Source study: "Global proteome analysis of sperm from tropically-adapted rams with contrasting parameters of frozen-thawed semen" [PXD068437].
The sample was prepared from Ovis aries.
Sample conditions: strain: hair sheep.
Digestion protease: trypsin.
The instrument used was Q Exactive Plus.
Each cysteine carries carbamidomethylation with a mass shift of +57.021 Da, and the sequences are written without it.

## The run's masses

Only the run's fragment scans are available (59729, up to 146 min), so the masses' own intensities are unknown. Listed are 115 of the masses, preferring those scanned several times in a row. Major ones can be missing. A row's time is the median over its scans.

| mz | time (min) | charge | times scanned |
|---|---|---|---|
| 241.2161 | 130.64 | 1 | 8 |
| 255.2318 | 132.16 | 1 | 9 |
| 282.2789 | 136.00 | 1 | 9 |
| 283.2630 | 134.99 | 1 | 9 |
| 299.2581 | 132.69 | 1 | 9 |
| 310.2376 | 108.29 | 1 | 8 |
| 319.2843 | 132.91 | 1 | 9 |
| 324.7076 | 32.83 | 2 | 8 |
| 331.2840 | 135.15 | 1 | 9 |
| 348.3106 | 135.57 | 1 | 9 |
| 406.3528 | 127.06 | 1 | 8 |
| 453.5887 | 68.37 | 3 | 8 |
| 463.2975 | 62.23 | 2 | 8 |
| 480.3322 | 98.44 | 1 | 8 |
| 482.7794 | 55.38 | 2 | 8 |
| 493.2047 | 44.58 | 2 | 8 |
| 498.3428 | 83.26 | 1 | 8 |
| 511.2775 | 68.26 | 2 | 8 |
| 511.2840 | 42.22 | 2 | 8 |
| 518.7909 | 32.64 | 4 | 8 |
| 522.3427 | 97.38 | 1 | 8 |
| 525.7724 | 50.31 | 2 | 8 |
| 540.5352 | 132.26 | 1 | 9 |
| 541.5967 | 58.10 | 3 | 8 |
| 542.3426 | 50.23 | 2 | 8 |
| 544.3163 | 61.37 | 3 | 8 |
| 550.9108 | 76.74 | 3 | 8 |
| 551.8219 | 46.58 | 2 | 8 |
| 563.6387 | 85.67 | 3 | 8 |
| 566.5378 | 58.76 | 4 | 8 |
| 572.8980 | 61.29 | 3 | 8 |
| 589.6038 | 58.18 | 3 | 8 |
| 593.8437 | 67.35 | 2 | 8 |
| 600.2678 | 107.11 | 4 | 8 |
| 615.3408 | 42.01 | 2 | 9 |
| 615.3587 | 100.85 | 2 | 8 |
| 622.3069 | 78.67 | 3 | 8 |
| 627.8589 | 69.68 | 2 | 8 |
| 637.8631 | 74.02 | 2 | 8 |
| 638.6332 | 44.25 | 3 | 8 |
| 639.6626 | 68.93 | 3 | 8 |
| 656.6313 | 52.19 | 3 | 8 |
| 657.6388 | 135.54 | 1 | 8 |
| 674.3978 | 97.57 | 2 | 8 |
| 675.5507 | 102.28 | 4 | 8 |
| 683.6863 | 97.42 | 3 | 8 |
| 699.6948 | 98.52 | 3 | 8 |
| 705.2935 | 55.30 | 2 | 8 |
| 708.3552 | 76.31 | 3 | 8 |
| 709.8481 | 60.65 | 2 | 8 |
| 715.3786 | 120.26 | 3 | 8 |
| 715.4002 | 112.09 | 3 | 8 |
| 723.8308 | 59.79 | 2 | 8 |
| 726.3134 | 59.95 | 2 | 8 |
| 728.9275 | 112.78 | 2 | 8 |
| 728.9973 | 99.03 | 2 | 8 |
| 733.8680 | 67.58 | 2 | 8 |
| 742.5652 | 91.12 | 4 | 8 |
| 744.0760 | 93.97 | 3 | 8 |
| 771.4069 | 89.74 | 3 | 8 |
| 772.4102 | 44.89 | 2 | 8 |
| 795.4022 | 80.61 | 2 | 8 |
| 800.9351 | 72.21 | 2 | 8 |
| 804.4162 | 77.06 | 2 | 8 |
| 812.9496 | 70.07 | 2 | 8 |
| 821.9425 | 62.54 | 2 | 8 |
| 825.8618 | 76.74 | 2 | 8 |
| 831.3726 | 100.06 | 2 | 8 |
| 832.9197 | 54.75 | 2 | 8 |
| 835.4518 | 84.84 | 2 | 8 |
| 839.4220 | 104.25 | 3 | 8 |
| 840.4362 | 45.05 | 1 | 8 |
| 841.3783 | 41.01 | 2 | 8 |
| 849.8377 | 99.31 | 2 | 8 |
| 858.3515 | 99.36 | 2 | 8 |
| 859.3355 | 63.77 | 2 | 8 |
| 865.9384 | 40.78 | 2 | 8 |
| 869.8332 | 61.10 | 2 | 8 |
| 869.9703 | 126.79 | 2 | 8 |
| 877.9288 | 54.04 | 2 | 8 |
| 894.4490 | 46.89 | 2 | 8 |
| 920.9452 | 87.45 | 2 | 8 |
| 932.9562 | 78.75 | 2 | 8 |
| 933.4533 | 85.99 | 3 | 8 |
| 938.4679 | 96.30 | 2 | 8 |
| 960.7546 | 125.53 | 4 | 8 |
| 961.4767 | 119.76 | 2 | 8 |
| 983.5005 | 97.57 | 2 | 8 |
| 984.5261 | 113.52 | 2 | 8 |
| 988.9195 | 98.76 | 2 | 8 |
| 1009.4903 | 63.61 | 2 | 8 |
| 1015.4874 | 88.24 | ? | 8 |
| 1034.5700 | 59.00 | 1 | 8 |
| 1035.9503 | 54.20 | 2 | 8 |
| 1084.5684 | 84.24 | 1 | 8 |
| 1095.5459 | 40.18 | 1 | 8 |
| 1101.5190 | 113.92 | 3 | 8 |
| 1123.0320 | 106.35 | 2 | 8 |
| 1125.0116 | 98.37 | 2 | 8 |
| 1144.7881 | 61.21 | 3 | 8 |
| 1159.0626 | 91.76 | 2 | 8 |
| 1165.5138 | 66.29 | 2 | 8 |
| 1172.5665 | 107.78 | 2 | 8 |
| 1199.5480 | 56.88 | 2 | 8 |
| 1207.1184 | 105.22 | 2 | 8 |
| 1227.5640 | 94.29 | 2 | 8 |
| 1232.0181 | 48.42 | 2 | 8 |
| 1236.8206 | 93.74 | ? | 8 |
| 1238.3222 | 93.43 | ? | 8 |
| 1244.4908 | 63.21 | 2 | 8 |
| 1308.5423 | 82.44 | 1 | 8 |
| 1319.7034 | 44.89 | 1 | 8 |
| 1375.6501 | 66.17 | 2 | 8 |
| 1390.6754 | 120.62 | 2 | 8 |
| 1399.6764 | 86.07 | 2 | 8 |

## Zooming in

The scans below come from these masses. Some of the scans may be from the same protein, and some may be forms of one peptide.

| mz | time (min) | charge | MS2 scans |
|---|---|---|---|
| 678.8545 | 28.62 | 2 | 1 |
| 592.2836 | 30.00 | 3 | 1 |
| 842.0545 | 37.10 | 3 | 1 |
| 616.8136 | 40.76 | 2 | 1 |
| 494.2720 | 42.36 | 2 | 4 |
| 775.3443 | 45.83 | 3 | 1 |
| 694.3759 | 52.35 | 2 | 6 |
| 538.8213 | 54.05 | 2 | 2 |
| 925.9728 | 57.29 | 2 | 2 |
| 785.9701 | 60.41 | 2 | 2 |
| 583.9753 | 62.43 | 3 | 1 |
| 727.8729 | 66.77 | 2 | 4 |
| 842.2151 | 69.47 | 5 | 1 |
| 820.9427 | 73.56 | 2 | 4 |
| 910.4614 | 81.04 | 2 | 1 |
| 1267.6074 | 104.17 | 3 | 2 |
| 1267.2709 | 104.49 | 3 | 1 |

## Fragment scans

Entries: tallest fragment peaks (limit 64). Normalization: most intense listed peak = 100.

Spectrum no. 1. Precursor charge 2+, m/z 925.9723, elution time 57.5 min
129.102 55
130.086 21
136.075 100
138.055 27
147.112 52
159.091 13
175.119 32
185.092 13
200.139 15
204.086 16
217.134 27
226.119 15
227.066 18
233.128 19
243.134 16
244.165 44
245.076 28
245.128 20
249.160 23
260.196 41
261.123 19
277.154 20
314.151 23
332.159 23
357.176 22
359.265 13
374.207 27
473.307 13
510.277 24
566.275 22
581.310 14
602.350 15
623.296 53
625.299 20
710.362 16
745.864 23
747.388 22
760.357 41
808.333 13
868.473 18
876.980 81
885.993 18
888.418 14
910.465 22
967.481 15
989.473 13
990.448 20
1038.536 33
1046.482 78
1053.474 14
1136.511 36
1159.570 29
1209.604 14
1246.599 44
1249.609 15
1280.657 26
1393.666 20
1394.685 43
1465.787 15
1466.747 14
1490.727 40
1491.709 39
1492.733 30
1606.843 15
Matches:
- NLRGS[Phospho]AESLQLENVLK (strong)
Annotated peaks: 129.10 (y1-H2O), 130.09 (y1-NH3), 147.11 (y1), 200.14 (a2), 260.20 (y2), 357.18 (int(LEN)), 359.27 (y3), 473.31 (y4), 510.28 (b5-H3PO4), 581.31 (b6-H3PO4), 602.35 (y5), 625.30 (b11²⁺), 710.36 (b7-H3PO4), 747.39 (b14-H3PO4²⁺), 808.33 (b7), 876.98 (precursor-H3PO4²⁺), 910.47 (b9-H3PO4), 990.45 (b9-H2O), 1038.54 (b10-H3PO4), 1136.51 (b10), 1280.66 (b12-H3PO4), 1393.67 (y12-NH3), 1606.84 (b15-H3PO4)

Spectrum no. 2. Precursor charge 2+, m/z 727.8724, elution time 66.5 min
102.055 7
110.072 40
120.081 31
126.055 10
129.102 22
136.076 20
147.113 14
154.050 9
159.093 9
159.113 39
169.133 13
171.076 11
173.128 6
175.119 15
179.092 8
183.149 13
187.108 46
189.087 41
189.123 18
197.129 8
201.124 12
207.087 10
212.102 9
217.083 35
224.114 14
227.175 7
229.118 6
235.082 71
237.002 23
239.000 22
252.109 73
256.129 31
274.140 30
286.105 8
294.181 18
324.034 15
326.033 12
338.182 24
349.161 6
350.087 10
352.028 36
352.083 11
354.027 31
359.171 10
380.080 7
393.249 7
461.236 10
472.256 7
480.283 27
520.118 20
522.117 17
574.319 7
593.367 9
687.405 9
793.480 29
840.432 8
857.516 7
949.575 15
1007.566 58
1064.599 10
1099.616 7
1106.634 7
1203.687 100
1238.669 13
Matches:
- SESSDGVSLISVFK (very strong)
Annotated peaks: 102.06 (E immonium), 120.08 (F immonium), 129.10 (y1-H2O), 147.11 (y1), 189.09 (a2), 217.08 (b2), 286.11 (b3-H2O), 294.18 (y2), 393.25 (y3), 480.28 (y4), 593.37 (y5), 793.48 (y7), 949.58 (y9), 1064.60 (y10), 1238.67 (y12)

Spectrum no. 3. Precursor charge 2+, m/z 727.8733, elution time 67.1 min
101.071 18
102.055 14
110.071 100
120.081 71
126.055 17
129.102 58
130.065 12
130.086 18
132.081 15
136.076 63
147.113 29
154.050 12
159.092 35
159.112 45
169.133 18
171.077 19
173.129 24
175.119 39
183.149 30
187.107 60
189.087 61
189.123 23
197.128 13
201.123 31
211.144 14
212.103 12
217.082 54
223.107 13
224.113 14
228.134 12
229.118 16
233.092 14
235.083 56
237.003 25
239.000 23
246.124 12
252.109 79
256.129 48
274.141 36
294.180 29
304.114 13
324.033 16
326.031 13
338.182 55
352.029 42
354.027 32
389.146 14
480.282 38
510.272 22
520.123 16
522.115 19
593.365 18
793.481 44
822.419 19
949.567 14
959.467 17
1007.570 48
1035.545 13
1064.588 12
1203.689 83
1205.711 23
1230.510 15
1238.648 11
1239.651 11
Same precursor as scan 2. Recurring here: that scan's y1, y2, y4, y5, y7, y9, y10 and y12.
Matches:
- SESSDGVSLISVFK (very strong)
Annotated peaks: 102.06 (E immonium), 120.08 (F immonium), 129.10 (y1-H2O), 130.09 (y1-NH3), 147.11 (y1), 189.09 (a2), 217.08 (b2), 294.18 (y2), 304.11 (b3), 480.28 (y4), 593.37 (y5), 793.48 (y7), 949.57 (y9), 1064.59 (y10), 1238.65 (y12), 1239.65 (y12+i)

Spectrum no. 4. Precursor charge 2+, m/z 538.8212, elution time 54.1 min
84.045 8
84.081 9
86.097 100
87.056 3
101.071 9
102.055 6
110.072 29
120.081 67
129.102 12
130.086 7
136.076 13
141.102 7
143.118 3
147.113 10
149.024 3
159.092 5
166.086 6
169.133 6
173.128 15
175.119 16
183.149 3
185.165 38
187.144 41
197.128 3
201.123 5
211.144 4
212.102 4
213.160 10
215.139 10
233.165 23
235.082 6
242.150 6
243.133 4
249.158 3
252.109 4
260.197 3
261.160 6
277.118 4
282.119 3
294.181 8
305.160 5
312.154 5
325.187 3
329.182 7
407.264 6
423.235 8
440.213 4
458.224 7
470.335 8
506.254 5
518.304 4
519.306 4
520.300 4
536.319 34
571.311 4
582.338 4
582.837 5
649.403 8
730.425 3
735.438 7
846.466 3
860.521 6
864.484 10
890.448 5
Matches:
- VLESIQIFK (very strong)
Annotated peaks: 84.05 (E-H2O immonium), 84.08 (K-NH3 immonium), 86.10 (L/I immonium), 101.07 (Q immonium), 102.06 (E immonium), 120.08 (F immonium), 129.10 (y1-H2O), 130.09 (y1-NH3), 147.11 (y1), 185.17 (a2), 213.16 (b2), 294.18 (y2), 329.18 (int(SIQ)), 407.26 (y3), 458.22 (int(ESIQ)), 735.44 (y6), 846.47 (y7-H2O), 864.48 (y7)

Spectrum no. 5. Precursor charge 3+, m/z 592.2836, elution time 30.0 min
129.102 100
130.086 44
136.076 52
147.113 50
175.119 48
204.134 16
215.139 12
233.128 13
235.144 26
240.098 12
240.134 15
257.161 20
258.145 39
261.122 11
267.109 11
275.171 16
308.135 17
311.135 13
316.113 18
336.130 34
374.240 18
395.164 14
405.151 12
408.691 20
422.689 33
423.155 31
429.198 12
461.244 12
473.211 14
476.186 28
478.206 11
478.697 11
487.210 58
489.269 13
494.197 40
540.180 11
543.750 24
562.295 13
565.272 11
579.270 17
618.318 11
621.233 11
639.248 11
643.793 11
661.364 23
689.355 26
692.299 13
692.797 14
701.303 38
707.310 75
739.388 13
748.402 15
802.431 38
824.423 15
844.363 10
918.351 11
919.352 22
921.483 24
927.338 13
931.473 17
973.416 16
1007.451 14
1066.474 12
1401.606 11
Matches:
- [Gln->pyro-Glu]-QSHSAVNHELAEDVQK (very strong)
Annotated peaks: 129.10 (y1-H2O), 130.09 (y1-NH3), 147.11 (y1), 257.16 (y2-H2O), 258.15 (y2-NH3), 267.11 (int(HE)), 275.17 (y2), 308.14 (a3), 316.11 (int(AED)), 336.13 (b3), 374.24 (y3), 395.16 (a4), 405.15 (b4-H2O), 422.69 (b8²⁺), 423.16 (b4), 429.20 (int(LAED)), 476.19 (b5-H2O), 478.21 (b9-H2O²⁺), 478.70 (b9-NH3²⁺), 487.21 (b9²⁺), 489.27 (y4), 494.20 (b5), 543.75 (b10²⁺), 579.27 (b11²⁺), 618.32 (y5), 643.79 (b12²⁺), 689.36 (y6), 692.30 (b13-H2O²⁺), 692.80 (b13-NH3²⁺), 701.30 (b13²⁺), 707.31 (b7), 802.43 (y7), 844.36 (b8), 931.47 (y8), 973.42 (b9), 1401.61 (b13)

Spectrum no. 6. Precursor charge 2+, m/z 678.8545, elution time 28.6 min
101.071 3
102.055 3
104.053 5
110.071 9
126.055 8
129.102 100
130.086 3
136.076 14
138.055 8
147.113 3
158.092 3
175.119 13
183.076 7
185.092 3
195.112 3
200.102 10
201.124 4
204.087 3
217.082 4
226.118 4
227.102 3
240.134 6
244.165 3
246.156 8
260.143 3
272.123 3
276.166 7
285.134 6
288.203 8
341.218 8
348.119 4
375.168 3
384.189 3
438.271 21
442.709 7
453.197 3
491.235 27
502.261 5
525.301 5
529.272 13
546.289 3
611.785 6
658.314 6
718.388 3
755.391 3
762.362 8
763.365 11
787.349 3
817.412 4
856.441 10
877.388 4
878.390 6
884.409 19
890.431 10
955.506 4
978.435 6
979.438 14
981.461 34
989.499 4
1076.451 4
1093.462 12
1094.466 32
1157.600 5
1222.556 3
Matches:
- AQTTVTTESPPPK (strong)
Annotated peaks: 101.07 (Q immonium), 102.06 (E immonium), 129.10 (y1-H2O), 130.09 (y1-NH3), 147.11 (y1), 183.08 (b2-NH3), 200.10 (b2), 244.17 (y2), 341.22 (y3), 384.19 (b4-H2O), 438.27 (y4), 525.30 (y5), 755.39 (y7), 856.44 (y8), 955.51 (y9), 1157.60 (y11)

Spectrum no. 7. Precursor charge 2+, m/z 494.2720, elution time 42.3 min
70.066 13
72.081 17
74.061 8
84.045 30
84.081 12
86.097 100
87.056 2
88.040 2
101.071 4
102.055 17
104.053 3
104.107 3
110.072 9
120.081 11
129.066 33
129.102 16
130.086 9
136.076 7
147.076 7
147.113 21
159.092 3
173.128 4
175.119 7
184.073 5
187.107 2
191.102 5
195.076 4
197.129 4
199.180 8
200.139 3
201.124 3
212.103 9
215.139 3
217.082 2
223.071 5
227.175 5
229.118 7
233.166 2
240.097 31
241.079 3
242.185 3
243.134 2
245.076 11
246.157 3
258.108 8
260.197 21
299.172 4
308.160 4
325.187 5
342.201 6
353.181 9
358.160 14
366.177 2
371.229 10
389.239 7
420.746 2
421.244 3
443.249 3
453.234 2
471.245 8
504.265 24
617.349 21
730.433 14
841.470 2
Matches:
- EQLLDELK (very strong)
Annotated peaks: 84.05 (E-H2O immonium), 84.08 (K-NH3 immonium), 86.10 (L/I immonium), 88.04 (D immonium), 101.07 (Q immonium), 102.06 (a1), 129.10 (y1-H2O), 130.09 (y1-NH3), 147.11 (y1), 199.18 (int(LL-CO)), 201.12 (int(LD-CO)), 215.14 (int(EL-CO)), 217.08 (int(DE-CO)), 227.18 (int(LL)), 229.12 (int(LD)), 240.10 (b2-H2O), 241.08 (b2-NH3), 242.19 (y2-H2O), 243.13 (int(EL)), 245.08 (int(DE)), 258.11 (b2), 260.20 (y2), 342.20 (int(LLD)), 353.18 (b3-H2O), 358.16 (int(LDE)), 371.23 (y3-H2O), 389.24 (y3), 420.75 (y7-H2O²⁺), 471.25 (int(LLDE)), 504.27 (y4), 617.35 (y5), 730.43 (y6), 841.47 (y7-NH3)

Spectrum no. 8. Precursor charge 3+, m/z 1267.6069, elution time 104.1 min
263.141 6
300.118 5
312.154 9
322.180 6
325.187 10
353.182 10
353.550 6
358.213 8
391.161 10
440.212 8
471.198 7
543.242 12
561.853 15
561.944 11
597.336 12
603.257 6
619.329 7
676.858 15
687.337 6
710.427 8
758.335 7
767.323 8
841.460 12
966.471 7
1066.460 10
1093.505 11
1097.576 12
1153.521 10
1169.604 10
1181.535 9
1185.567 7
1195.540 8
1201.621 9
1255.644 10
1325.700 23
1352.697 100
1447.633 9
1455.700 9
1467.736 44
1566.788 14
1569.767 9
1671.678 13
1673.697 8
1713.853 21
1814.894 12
Matches:
- SLPSSVGDCYSLNTFQDLTFVDPSAQQMLEAHIK with an M+2 precursor (strong)
Annotated peaks: 300.12 (int(DPS)), 312.15 (int(VDP)), 391.16 (int(FQD)), 543.24 (int(PSSVGD)), 597.34 (y5), 619.33 (y11-H2O²⁺), 676.86 (y12²⁺), 710.43 (y6), 841.46 (y7), 1066.46 (b10), 1097.58 (y9), 1255.64 (y11), 1352.70 (y12), 1467.74 (y13), 1566.79 (y14), 1713.85 (y15), 1814.89 (y16)

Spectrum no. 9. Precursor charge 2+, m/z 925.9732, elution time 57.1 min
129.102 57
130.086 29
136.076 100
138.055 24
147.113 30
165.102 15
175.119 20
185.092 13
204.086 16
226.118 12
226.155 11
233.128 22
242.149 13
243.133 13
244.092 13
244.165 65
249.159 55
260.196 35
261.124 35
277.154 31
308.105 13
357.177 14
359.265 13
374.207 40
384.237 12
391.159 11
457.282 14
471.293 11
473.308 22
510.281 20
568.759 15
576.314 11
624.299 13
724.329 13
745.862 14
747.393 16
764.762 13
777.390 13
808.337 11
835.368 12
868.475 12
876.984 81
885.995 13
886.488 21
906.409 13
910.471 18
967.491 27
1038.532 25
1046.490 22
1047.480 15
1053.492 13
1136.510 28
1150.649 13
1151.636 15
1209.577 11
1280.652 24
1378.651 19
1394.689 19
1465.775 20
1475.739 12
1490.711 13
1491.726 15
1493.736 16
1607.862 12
The same precursor as scan 1 and at about the same time. Shared peaks include scan 1's b7, b10, y1, y2, y3 and y4.
Matches:
- NLRGS[Phospho]AESLQLENVLK (strong)
Annotated peaks: 129.10 (y1-H2O), 130.09 (y1-NH3), 147.11 (y1), 260.20 (y2), 357.18 (int(LEN)), 359.27 (y3), 384.24 (b3), 473.31 (y4), 510.28 (b5-H3PO4), 568.76 (b10²⁺), 576.31 (b11-H3PO4²⁺), 747.39 (b14-H3PO4²⁺), 808.34 (b7), 876.98 (precursor-H3PO4²⁺), 910.47 (b9-H3PO4), 1038.53 (b10-H3PO4), 1136.51 (b10), 1280.65 (b12-H3PO4), 1378.65 (b12), 1394.69 (b13-H3PO4)

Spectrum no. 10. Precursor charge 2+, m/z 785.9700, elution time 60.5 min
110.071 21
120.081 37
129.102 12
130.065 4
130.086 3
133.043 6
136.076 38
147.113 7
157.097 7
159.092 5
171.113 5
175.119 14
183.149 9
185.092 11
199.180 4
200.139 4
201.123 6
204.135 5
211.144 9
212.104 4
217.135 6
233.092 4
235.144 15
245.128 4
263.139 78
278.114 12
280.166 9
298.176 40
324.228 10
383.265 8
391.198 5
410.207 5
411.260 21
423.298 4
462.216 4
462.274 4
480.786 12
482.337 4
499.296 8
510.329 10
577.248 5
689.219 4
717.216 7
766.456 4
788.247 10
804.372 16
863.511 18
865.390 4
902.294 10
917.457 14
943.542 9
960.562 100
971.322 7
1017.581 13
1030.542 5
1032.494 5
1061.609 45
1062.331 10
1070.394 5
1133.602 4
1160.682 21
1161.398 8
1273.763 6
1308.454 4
Matches:
- SPLLVTPPGPLPQVR (very strong)
Annotated peaks: 157.10 (a2), 175.12 (y1), 183.15 (int(PL-CO)), 185.09 (b2), 201.12 (int(VT)), 211.14 (int(PL)), 280.17 (b3-H2O), 298.18 (b3), 324.23 (int(PLL)), 383.27 (a4), 411.26 (b4), 423.30 (int(PLLV)), 462.27 (int(PPGPL)), 480.79 (y9²⁺), 482.34 (a5), 499.30 (y4), 510.33 (b5), 766.46 (y7), 863.51 (y8), 943.54 (y9-NH3), 960.56 (y9), 1061.61 (y10), 1160.68 (y11), 1273.76 (y12)

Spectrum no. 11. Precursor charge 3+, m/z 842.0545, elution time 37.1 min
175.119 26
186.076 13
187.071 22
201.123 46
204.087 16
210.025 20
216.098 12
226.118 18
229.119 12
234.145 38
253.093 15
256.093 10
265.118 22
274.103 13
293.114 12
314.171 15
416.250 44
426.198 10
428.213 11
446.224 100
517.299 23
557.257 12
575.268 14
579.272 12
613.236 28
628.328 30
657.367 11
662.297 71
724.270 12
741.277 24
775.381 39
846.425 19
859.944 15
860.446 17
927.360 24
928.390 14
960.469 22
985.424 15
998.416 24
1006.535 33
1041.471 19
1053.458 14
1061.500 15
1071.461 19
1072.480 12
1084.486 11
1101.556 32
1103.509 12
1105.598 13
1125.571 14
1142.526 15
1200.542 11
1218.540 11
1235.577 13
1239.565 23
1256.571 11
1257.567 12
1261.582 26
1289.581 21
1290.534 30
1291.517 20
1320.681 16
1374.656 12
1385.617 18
Matches:
- DASSQSLSHASFASSTNAISEPDSK (very strong)
Annotated peaks: 187.07 (b2), 234.15 (y2), 256.09 (b3-H2O), 274.10 (b3), 428.21 (y4-H2O), 446.22 (y4), 557.26 (y5-H2O), 575.27 (y5), 662.30 (y6), 775.38 (y7), 846.43 (y8), 960.47 (y9), 1053.46 (b11-H2O), 1061.50 (y10), 1071.46 (b11), 1200.54 (b12-H2O), 1218.54 (b12), 1235.58 (y12), 1261.58 (a13), 1289.58 (b13)

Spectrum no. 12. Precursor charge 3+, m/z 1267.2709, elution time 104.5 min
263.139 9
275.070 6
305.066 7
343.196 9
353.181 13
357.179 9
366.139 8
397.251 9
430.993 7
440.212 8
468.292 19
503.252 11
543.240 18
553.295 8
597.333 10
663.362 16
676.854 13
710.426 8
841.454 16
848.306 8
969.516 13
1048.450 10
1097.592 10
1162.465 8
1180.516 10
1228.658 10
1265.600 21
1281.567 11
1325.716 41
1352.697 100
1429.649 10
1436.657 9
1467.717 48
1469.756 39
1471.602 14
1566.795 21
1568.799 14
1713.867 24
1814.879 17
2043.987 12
Matches:
- SLPSSVGDCYSLNTFQDLTFVDPSAQQMLEAHIK with an M+1 precursor (strong)
Annotated peaks: 397.25 (y3), 468.29 (y4), 543.24 (int(PSSVGD)), 553.30 (b6-H2O), 597.33 (y5), 676.85 (y12²⁺), 710.43 (y6), 841.45 (y7), 969.52 (y8), 1048.45 (b10-H2O), 1097.59 (y9), 1352.70 (y12), 1467.72 (y13), 1566.80 (y14), 1713.87 (y15), 1814.88 (y16)

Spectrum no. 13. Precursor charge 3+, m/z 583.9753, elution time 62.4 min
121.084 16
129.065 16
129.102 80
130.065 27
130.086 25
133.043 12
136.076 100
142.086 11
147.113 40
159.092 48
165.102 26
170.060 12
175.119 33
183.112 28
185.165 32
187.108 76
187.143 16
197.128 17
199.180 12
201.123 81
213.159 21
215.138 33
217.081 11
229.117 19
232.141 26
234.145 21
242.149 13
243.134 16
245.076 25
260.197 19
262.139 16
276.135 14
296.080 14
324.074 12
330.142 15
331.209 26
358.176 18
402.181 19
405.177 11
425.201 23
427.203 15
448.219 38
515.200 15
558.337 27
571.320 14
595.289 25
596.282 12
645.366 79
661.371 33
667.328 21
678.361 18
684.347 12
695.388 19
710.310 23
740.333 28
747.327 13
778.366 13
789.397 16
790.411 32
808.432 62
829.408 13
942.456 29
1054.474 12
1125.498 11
Matches:
- EIFKAEELECLQLK (strong)
Annotated peaks: 129.10 (y1-H2O), 130.09 (y1-NH3), 133.04 (C(cam) immonium), 147.11 (y1), 215.14 (a2), 243.13 (b2), 260.20 (y2), 571.32 (b5-H2O), 661.37 (y5), 790.41 (y6), 829.41 (b7-H2O)

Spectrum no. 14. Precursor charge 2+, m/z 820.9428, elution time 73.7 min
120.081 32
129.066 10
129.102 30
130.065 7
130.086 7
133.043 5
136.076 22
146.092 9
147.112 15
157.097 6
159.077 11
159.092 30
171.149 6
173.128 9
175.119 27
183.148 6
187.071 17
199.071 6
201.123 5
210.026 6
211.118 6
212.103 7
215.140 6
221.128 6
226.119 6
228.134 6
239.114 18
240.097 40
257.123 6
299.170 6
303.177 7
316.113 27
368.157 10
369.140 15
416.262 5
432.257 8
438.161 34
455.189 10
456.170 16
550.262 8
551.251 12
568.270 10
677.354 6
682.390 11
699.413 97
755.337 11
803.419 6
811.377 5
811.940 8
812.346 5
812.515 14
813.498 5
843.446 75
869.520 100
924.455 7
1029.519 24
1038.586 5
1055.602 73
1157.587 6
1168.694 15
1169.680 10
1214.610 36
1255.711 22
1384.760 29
Matches:
- QQESLWGLPSVIQR (very strong)
Annotated peaks: 159.09 (W immonium), 173.13 (int(SL-CO)), 175.12 (y1), 201.12 (int(SL)), 239.11 (b2-H2O), 240.10 (b2-NH3), 257.12 (b2), 303.18 (y2), 368.16 (b3-H2O), 369.14 (b3-NH3), 416.26 (y3), 455.19 (b4-H2O), 456.17 (b4-NH3), 568.27 (b5-H2O), 682.39 (y6-NH3), 699.41 (y6), 755.34 (b6-NH3), 811.38 (b7-H2O), 811.94 (precursor-H2O²⁺), 812.35 (b7-NH3), 869.52 (y8), 924.46 (b8-H2O), 1038.59 (y9-NH3), 1055.60 (y9), 1168.69 (y10), 1255.71 (y11), 1384.76 (y12)
Apparently also in the isolation window: DAEIGQWPWQGSLR (2+, m/z 821.90): 187.07 (b2), 316.11 (b3), 432.26 (y4), 843.45 (y7), 1029.52 (y8), 1157.59 (y9), 1214.61 (y10)

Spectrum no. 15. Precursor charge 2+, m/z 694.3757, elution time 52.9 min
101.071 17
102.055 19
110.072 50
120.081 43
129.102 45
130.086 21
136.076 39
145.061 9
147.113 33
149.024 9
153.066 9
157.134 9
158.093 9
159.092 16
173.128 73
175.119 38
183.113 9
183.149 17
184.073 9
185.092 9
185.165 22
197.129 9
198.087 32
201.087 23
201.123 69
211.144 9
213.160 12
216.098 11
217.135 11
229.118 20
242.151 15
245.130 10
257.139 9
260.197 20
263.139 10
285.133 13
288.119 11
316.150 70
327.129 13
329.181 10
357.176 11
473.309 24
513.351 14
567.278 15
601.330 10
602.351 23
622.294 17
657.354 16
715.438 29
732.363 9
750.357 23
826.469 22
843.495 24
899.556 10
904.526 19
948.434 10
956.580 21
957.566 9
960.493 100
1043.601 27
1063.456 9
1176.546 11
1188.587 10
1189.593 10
Against scan 1, this peptide measures about 463.19 Da lighter. Recurring here: that scan's y1, y2, y4 and y5.
Matches:
- GSAESLQLENVLK (very strong)
Annotated peaks: 101.07 (Q immonium), 102.06 (E immonium), 129.10 (y1-H2O), 130.09 (y1-NH3), 145.06 (b2), 147.11 (y1), 198.09 (b3-H2O), 216.10 (b3), 260.20 (y2), 288.12 (int(SAE)), 327.13 (b4-H2O), 329.18 (int(SLQ)), 357.18 (int(LEN)), 473.31 (y4), 602.35 (y5), 657.35 (y12-NH3²⁺), 715.44 (y6), 826.47 (y7-NH3), 843.50 (y7), 956.58 (y8), 1043.60 (y9)

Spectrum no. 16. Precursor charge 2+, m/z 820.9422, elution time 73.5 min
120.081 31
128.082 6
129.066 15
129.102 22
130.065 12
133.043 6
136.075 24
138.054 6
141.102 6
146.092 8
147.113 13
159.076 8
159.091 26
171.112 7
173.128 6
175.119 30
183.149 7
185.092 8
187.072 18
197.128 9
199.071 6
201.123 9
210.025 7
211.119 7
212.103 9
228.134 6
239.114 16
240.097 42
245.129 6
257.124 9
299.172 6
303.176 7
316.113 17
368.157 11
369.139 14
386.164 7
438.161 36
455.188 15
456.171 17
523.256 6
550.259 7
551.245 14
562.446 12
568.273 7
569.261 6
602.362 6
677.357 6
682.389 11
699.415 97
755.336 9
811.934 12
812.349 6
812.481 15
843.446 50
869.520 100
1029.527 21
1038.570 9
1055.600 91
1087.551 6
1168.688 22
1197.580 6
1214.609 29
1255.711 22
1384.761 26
Same precursor as scan 14 and at about the same time. Recurring here: scan 14's y1, y2, y6, y8, y9, y10, y11 and y12.
Matches:
- QQESLWGLPSVIQR (very strong)
Annotated peaks: 159.09 (W immonium), 171.11 (int(GL)), 173.13 (int(SL-CO)), 175.12 (y1), 185.09 (int(PS)), 201.12 (int(SL)), 239.11 (b2-H2O), 240.10 (b2-NH3), 257.12 (b2), 303.18 (y2), 368.16 (b3-H2O), 369.14 (b3-NH3), 386.16 (b3), 455.19 (b4-H2O), 456.17 (b4-NH3), 568.27 (b5-H2O), 569.26 (b5-NH3), 602.36 (y5), 682.39 (y6-NH3), 699.42 (y6), 755.34 (b6-NH3), 811.93 (precursor-H2O²⁺), 869.52 (y8), 1038.57 (y9-NH3), 1055.60 (y9), 1168.69 (y10), 1255.71 (y11), 1384.76 (y12)
Apparently also in the isolation window: DAEIGQWPWQGSLR (2+, m/z 821.90): 187.07 (b2), 316.11 (b3), 843.45 (y7), 1029.53 (y8), 1214.61 (y10)

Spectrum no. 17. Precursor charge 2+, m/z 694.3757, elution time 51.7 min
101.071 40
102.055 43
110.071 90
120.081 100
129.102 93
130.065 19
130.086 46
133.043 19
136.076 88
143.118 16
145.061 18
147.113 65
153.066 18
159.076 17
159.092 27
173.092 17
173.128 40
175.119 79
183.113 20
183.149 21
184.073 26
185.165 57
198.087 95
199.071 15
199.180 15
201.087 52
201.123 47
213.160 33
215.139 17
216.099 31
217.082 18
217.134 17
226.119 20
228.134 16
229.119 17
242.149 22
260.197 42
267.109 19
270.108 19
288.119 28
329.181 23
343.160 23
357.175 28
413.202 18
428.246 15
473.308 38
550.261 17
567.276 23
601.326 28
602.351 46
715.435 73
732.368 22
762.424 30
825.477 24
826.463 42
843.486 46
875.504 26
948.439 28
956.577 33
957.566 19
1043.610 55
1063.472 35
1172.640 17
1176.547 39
Same precursor as scan 15. The peaks in common include that scan's y1, y2, y4, y5, y6, y7, y8 and y9.
Matches:
- GSAESLQLENVLK (very strong)
Annotated peaks: 101.07 (Q immonium), 102.06 (E immonium), 129.10 (y1-H2O), 130.09 (y1-NH3), 145.06 (b2), 147.11 (y1), 198.09 (b3-H2O), 216.10 (b3), 260.20 (y2), 270.11 (int(SAE-H2O)), 288.12 (int(SAE)), 329.18 (int(SLQ)), 343.16 (int(ENV)), 357.18 (int(LEN)), 473.31 (y4), 602.35 (y5), 715.44 (y6), 825.48 (y7-H2O), 826.46 (y7-NH3), 843.49 (y7), 956.58 (y8), 1043.61 (y9)

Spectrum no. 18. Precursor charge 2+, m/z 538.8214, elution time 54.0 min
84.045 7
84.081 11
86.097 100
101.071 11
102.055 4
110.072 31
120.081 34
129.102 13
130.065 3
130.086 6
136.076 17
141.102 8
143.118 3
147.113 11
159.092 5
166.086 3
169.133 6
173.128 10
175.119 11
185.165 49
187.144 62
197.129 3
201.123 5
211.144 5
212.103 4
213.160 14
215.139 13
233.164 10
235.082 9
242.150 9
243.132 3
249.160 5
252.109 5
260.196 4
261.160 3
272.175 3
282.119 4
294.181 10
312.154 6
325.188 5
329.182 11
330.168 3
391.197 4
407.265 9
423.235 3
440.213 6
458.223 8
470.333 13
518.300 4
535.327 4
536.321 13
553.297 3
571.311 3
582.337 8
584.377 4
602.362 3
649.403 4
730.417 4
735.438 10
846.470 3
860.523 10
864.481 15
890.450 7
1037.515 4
Same precursor as scan 4 and at about the same time. Recurring here: that scan's b2, y1, y2, y3, y6 and y7.
Matches:
- VLESIQIFK (very strong)
Annotated peaks: 84.05 (E-H2O immonium), 84.08 (K-NH3 immonium), 86.10 (L/I immonium), 101.07 (Q immonium), 102.06 (E immonium), 120.08 (F immonium), 129.10 (y1-H2O), 130.09 (y1-NH3), 147.11 (y1), 185.17 (a2), 213.16 (b2), 294.18 (y2), 312.15 (int(LES-H2O)), 329.18 (int(SIQ)), 330.17 (int(LES)), 407.27 (y3), 458.22 (int(ESIQ)), 518.30 (y4-NH3), 535.33 (y4), 735.44 (y6), 846.47 (y7-H2O), 864.48 (y7)

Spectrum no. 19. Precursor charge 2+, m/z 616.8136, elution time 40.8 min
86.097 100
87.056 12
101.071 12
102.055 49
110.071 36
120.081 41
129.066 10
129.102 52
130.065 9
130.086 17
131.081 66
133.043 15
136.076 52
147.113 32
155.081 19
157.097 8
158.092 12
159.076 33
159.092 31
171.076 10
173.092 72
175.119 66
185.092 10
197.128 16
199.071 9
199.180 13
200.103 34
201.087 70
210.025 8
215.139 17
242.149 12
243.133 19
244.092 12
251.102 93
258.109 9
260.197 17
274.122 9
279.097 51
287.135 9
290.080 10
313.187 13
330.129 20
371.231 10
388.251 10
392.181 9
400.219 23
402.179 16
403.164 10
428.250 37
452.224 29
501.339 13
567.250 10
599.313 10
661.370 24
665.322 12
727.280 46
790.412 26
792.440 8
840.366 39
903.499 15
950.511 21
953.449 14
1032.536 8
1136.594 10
Relative to scan 13, this peptide measures about 517.29 Da lighter. Recurring here: scan 13's y1, y2, y5 and y6.
Matches:
- AEELECLQLK (very strong)
Annotated peaks: 86.10 (L/I immonium), 101.07 (Q immonium), 102.06 (E immonium), 129.10 (y1-H2O), 130.09 (y1-NH3), 133.04 (C(cam) immonium), 147.11 (y1), 173.09 (a2), 201.09 (b2), 260.20 (y2), 330.13 (b3), 371.23 (y3-NH3), 388.25 (y3), 402.18 (int(CLQ)), 403.16 (int(LEC)), 501.34 (y4), 661.37 (y5), 790.41 (y6), 903.50 (y7), 1032.54 (y8)

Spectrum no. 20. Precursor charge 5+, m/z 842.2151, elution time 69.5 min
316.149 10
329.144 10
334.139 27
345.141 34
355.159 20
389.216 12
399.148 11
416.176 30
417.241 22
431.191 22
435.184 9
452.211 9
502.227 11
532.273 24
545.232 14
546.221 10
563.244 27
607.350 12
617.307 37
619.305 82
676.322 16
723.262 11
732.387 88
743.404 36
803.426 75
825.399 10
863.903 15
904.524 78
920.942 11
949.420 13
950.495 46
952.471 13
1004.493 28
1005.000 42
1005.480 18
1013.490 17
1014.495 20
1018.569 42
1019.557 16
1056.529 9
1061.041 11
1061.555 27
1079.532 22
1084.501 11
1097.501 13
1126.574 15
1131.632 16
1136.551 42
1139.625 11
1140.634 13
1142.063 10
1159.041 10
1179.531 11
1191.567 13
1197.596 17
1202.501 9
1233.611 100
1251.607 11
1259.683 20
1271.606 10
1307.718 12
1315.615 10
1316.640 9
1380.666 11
Matches:
- SQEAFCPLAPNTSHHQHPQAHVSVSILPGEFALSDELR (strong)
Annotated peaks: 316.15 (int(LSD)), 329.14 (int(QEA)), 334.14 (int(GEF)), 345.14 (b3), 399.15 (b4-NH3), 416.18 (b4), 417.24 (y3), 431.19 (int(PGEF)), 502.23 (int(PGEFA)), 532.27 (y4), 545.23 (b5-H2O), 546.22 (b5-NH3), 563.24 (b5), 617.31 (y11²⁺), 619.31 (y5), 732.39 (y6), 803.43 (y7), 950.50 (y8), 1079.53 (y9), 1084.50 (b19²⁺), 1136.55 (y10), 1179.53 (b21-H2O²⁺), 1233.61 (y11)

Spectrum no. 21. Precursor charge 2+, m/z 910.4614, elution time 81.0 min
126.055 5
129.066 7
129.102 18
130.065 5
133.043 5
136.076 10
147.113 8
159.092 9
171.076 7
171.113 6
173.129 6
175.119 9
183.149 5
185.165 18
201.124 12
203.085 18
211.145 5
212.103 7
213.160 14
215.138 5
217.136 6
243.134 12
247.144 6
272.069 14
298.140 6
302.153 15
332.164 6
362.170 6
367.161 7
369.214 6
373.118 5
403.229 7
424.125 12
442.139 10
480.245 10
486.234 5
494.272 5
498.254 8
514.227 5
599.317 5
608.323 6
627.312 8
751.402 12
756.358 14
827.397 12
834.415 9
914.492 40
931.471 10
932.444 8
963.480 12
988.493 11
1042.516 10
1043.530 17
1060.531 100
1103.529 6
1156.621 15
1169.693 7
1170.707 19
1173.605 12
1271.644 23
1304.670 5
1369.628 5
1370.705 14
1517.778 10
Matches:
- ESVSLMLPPDGFLEASK (strong)
Annotated peaks: 129.10 (y1-H2O), 147.11 (y1), 298.14 (b3-H2O), 332.16 (int(SLM)), 367.16 (int(PPDG)), 498.25 (b5-H2O), 514.23 (int(PPDGF)), 627.31 (int(PPDGFL)), 751.40 (y7), 963.48 (y9), 1042.52 (y10-H2O), 1060.53 (y10), 1173.61 (y11), 1304.67 (y12)

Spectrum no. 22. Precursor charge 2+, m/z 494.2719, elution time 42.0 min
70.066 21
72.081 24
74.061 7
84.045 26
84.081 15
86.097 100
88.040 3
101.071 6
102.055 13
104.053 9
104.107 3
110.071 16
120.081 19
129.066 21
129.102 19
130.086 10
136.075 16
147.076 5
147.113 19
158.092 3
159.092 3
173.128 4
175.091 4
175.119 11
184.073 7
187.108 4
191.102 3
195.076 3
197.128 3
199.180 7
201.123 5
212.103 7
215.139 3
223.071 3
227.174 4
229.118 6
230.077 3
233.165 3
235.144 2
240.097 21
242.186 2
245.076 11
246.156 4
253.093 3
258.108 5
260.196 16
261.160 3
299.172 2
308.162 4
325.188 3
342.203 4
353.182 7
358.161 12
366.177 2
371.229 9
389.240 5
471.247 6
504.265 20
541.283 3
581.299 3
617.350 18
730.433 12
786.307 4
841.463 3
Same precursor as scan 7 and at about the same time. Recurring here: scan 7's b2, y1, y2, y3, y4, y5 and y6.
Matches:
- EQLLDELK (very strong)
Annotated peaks: 84.05 (E-H2O immonium), 84.08 (K-NH3 immonium), 86.10 (L/I immonium), 88.04 (D immonium), 101.07 (Q immonium), 102.06 (a1), 129.10 (y1-H2O), 130.09 (y1-NH3), 147.11 (y1), 199.18 (int(LL-CO)), 201.12 (int(LD-CO)), 227.17 (int(LL)), 229.12 (int(LD)), 240.10 (b2-H2O), 242.19 (y2-H2O), 245.08 (int(DE)), 258.11 (b2), 260.20 (y2), 342.20 (int(LLD)), 353.18 (b3-H2O), 358.16 (int(LDE)), 371.23 (y3-H2O), 389.24 (y3), 471.25 (int(LLDE)), 504.27 (y4), 617.35 (y5), 730.43 (y6), 841.46 (y7-NH3)

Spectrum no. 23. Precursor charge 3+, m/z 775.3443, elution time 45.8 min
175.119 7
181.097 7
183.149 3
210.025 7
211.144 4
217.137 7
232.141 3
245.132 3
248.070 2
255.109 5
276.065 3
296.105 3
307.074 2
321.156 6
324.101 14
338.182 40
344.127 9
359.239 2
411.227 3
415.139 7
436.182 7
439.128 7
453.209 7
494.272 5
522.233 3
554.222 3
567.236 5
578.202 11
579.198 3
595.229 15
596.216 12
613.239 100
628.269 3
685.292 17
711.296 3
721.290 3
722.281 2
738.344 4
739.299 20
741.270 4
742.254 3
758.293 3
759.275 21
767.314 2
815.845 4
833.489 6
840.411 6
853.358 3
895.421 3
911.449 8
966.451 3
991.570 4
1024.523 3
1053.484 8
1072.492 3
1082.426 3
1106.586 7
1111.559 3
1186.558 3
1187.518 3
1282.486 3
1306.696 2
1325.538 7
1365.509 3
Matches:
- HSEAEGQPMDMSLASDNLTYK (strong)
Annotated peaks: 411.23 (y3), 554.22 (b5), 721.29 (b7-H2O), 722.28 (b7-NH3), 739.30 (b7), 840.41 (y7), 911.45 (y8), 1024.52 (y9), 1082.43 (b10), 1111.56 (y10), 1282.49 (b12-H2O)

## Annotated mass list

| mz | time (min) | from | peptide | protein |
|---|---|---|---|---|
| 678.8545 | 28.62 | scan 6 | AQTTVTTESPPPK | SPATA31 domain-containing protein (A0A836D526) |
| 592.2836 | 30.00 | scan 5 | [Gln->pyro-Glu]-QSHSAVNHELAEDVQK | SPATA31 domain-containing protein (A0A836D526) |
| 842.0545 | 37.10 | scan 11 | DASSQSLSHASFASSTNAISEPDSK | SPATA31 domain-containing protein (A0A836D526) |
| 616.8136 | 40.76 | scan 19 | AEELECLQLK | SPATA31 domain-containing protein (A0A836D526) |
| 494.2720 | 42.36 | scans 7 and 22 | EQLLDELK | SPATA31 domain-containing protein (A0A836D526) |
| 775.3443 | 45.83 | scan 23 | HSEAEGQPMDMSLASDNLTYK | SPATA31 domain-containing protein (A0A836D526) |
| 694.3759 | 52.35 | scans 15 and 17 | GSAESLQLENVLK | SPATA31 domain-containing protein (A0A836D526) |
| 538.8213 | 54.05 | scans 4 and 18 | VLESIQIFK | SPATA31 domain-containing protein (A0A836D526) |
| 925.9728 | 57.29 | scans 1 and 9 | NLRGS[Phospho]AESLQLENVLK | SPATA31 domain-containing protein (A0A836D526) |
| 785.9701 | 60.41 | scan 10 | SPLLVTPPGPLPQVR | SPATA31 domain-containing protein (A0A836D526) |
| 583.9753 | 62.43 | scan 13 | EIFKAEELECLQLK | SPATA31 domain-containing protein (A0A836D526) |
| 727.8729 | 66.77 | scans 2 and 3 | SESSDGVSLISVFK | SPATA31 domain-containing protein (A0A836D526) |
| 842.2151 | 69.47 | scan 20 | SQEAFCPLAPNTSHHQHPQAHVSVSILPGEFALSDELR | SPATA31 domain-containing protein (A0A836D526) |
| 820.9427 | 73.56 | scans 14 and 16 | QQESLWGLPSVIQR | SPATA31 domain-containing protein (A0A836D526) |
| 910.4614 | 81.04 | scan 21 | ESVSLMLPPDGFLEASK | SPATA31 domain-containing protein (A0A836D526) |
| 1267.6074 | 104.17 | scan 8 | SLPSSVGDCYSLNTFQDLTFVDPSAQQMLEAHIK with an M+2 precursor | a variant or close relative of SPATA31 domain-containing protein (A0A836D526) |
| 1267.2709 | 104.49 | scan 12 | SLPSSVGDCYSLNTFQDLTFVDPSAQQMLEAHIK with an M+1 precursor | a variant or close relative of SPATA31 domain-containing protein (A0A836D526) |

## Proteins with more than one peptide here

- Scans 1, 2, 3, 4, 5, 6, 7, 8, 9, 10, 11, 12, 13, 14, 15, 16, 17, 18, 19, 20, 21, 22 and 23: 16 peptides of SPATA31 domain-containing protein (JEQ12_009077, A0A836D526) or of its close relatives.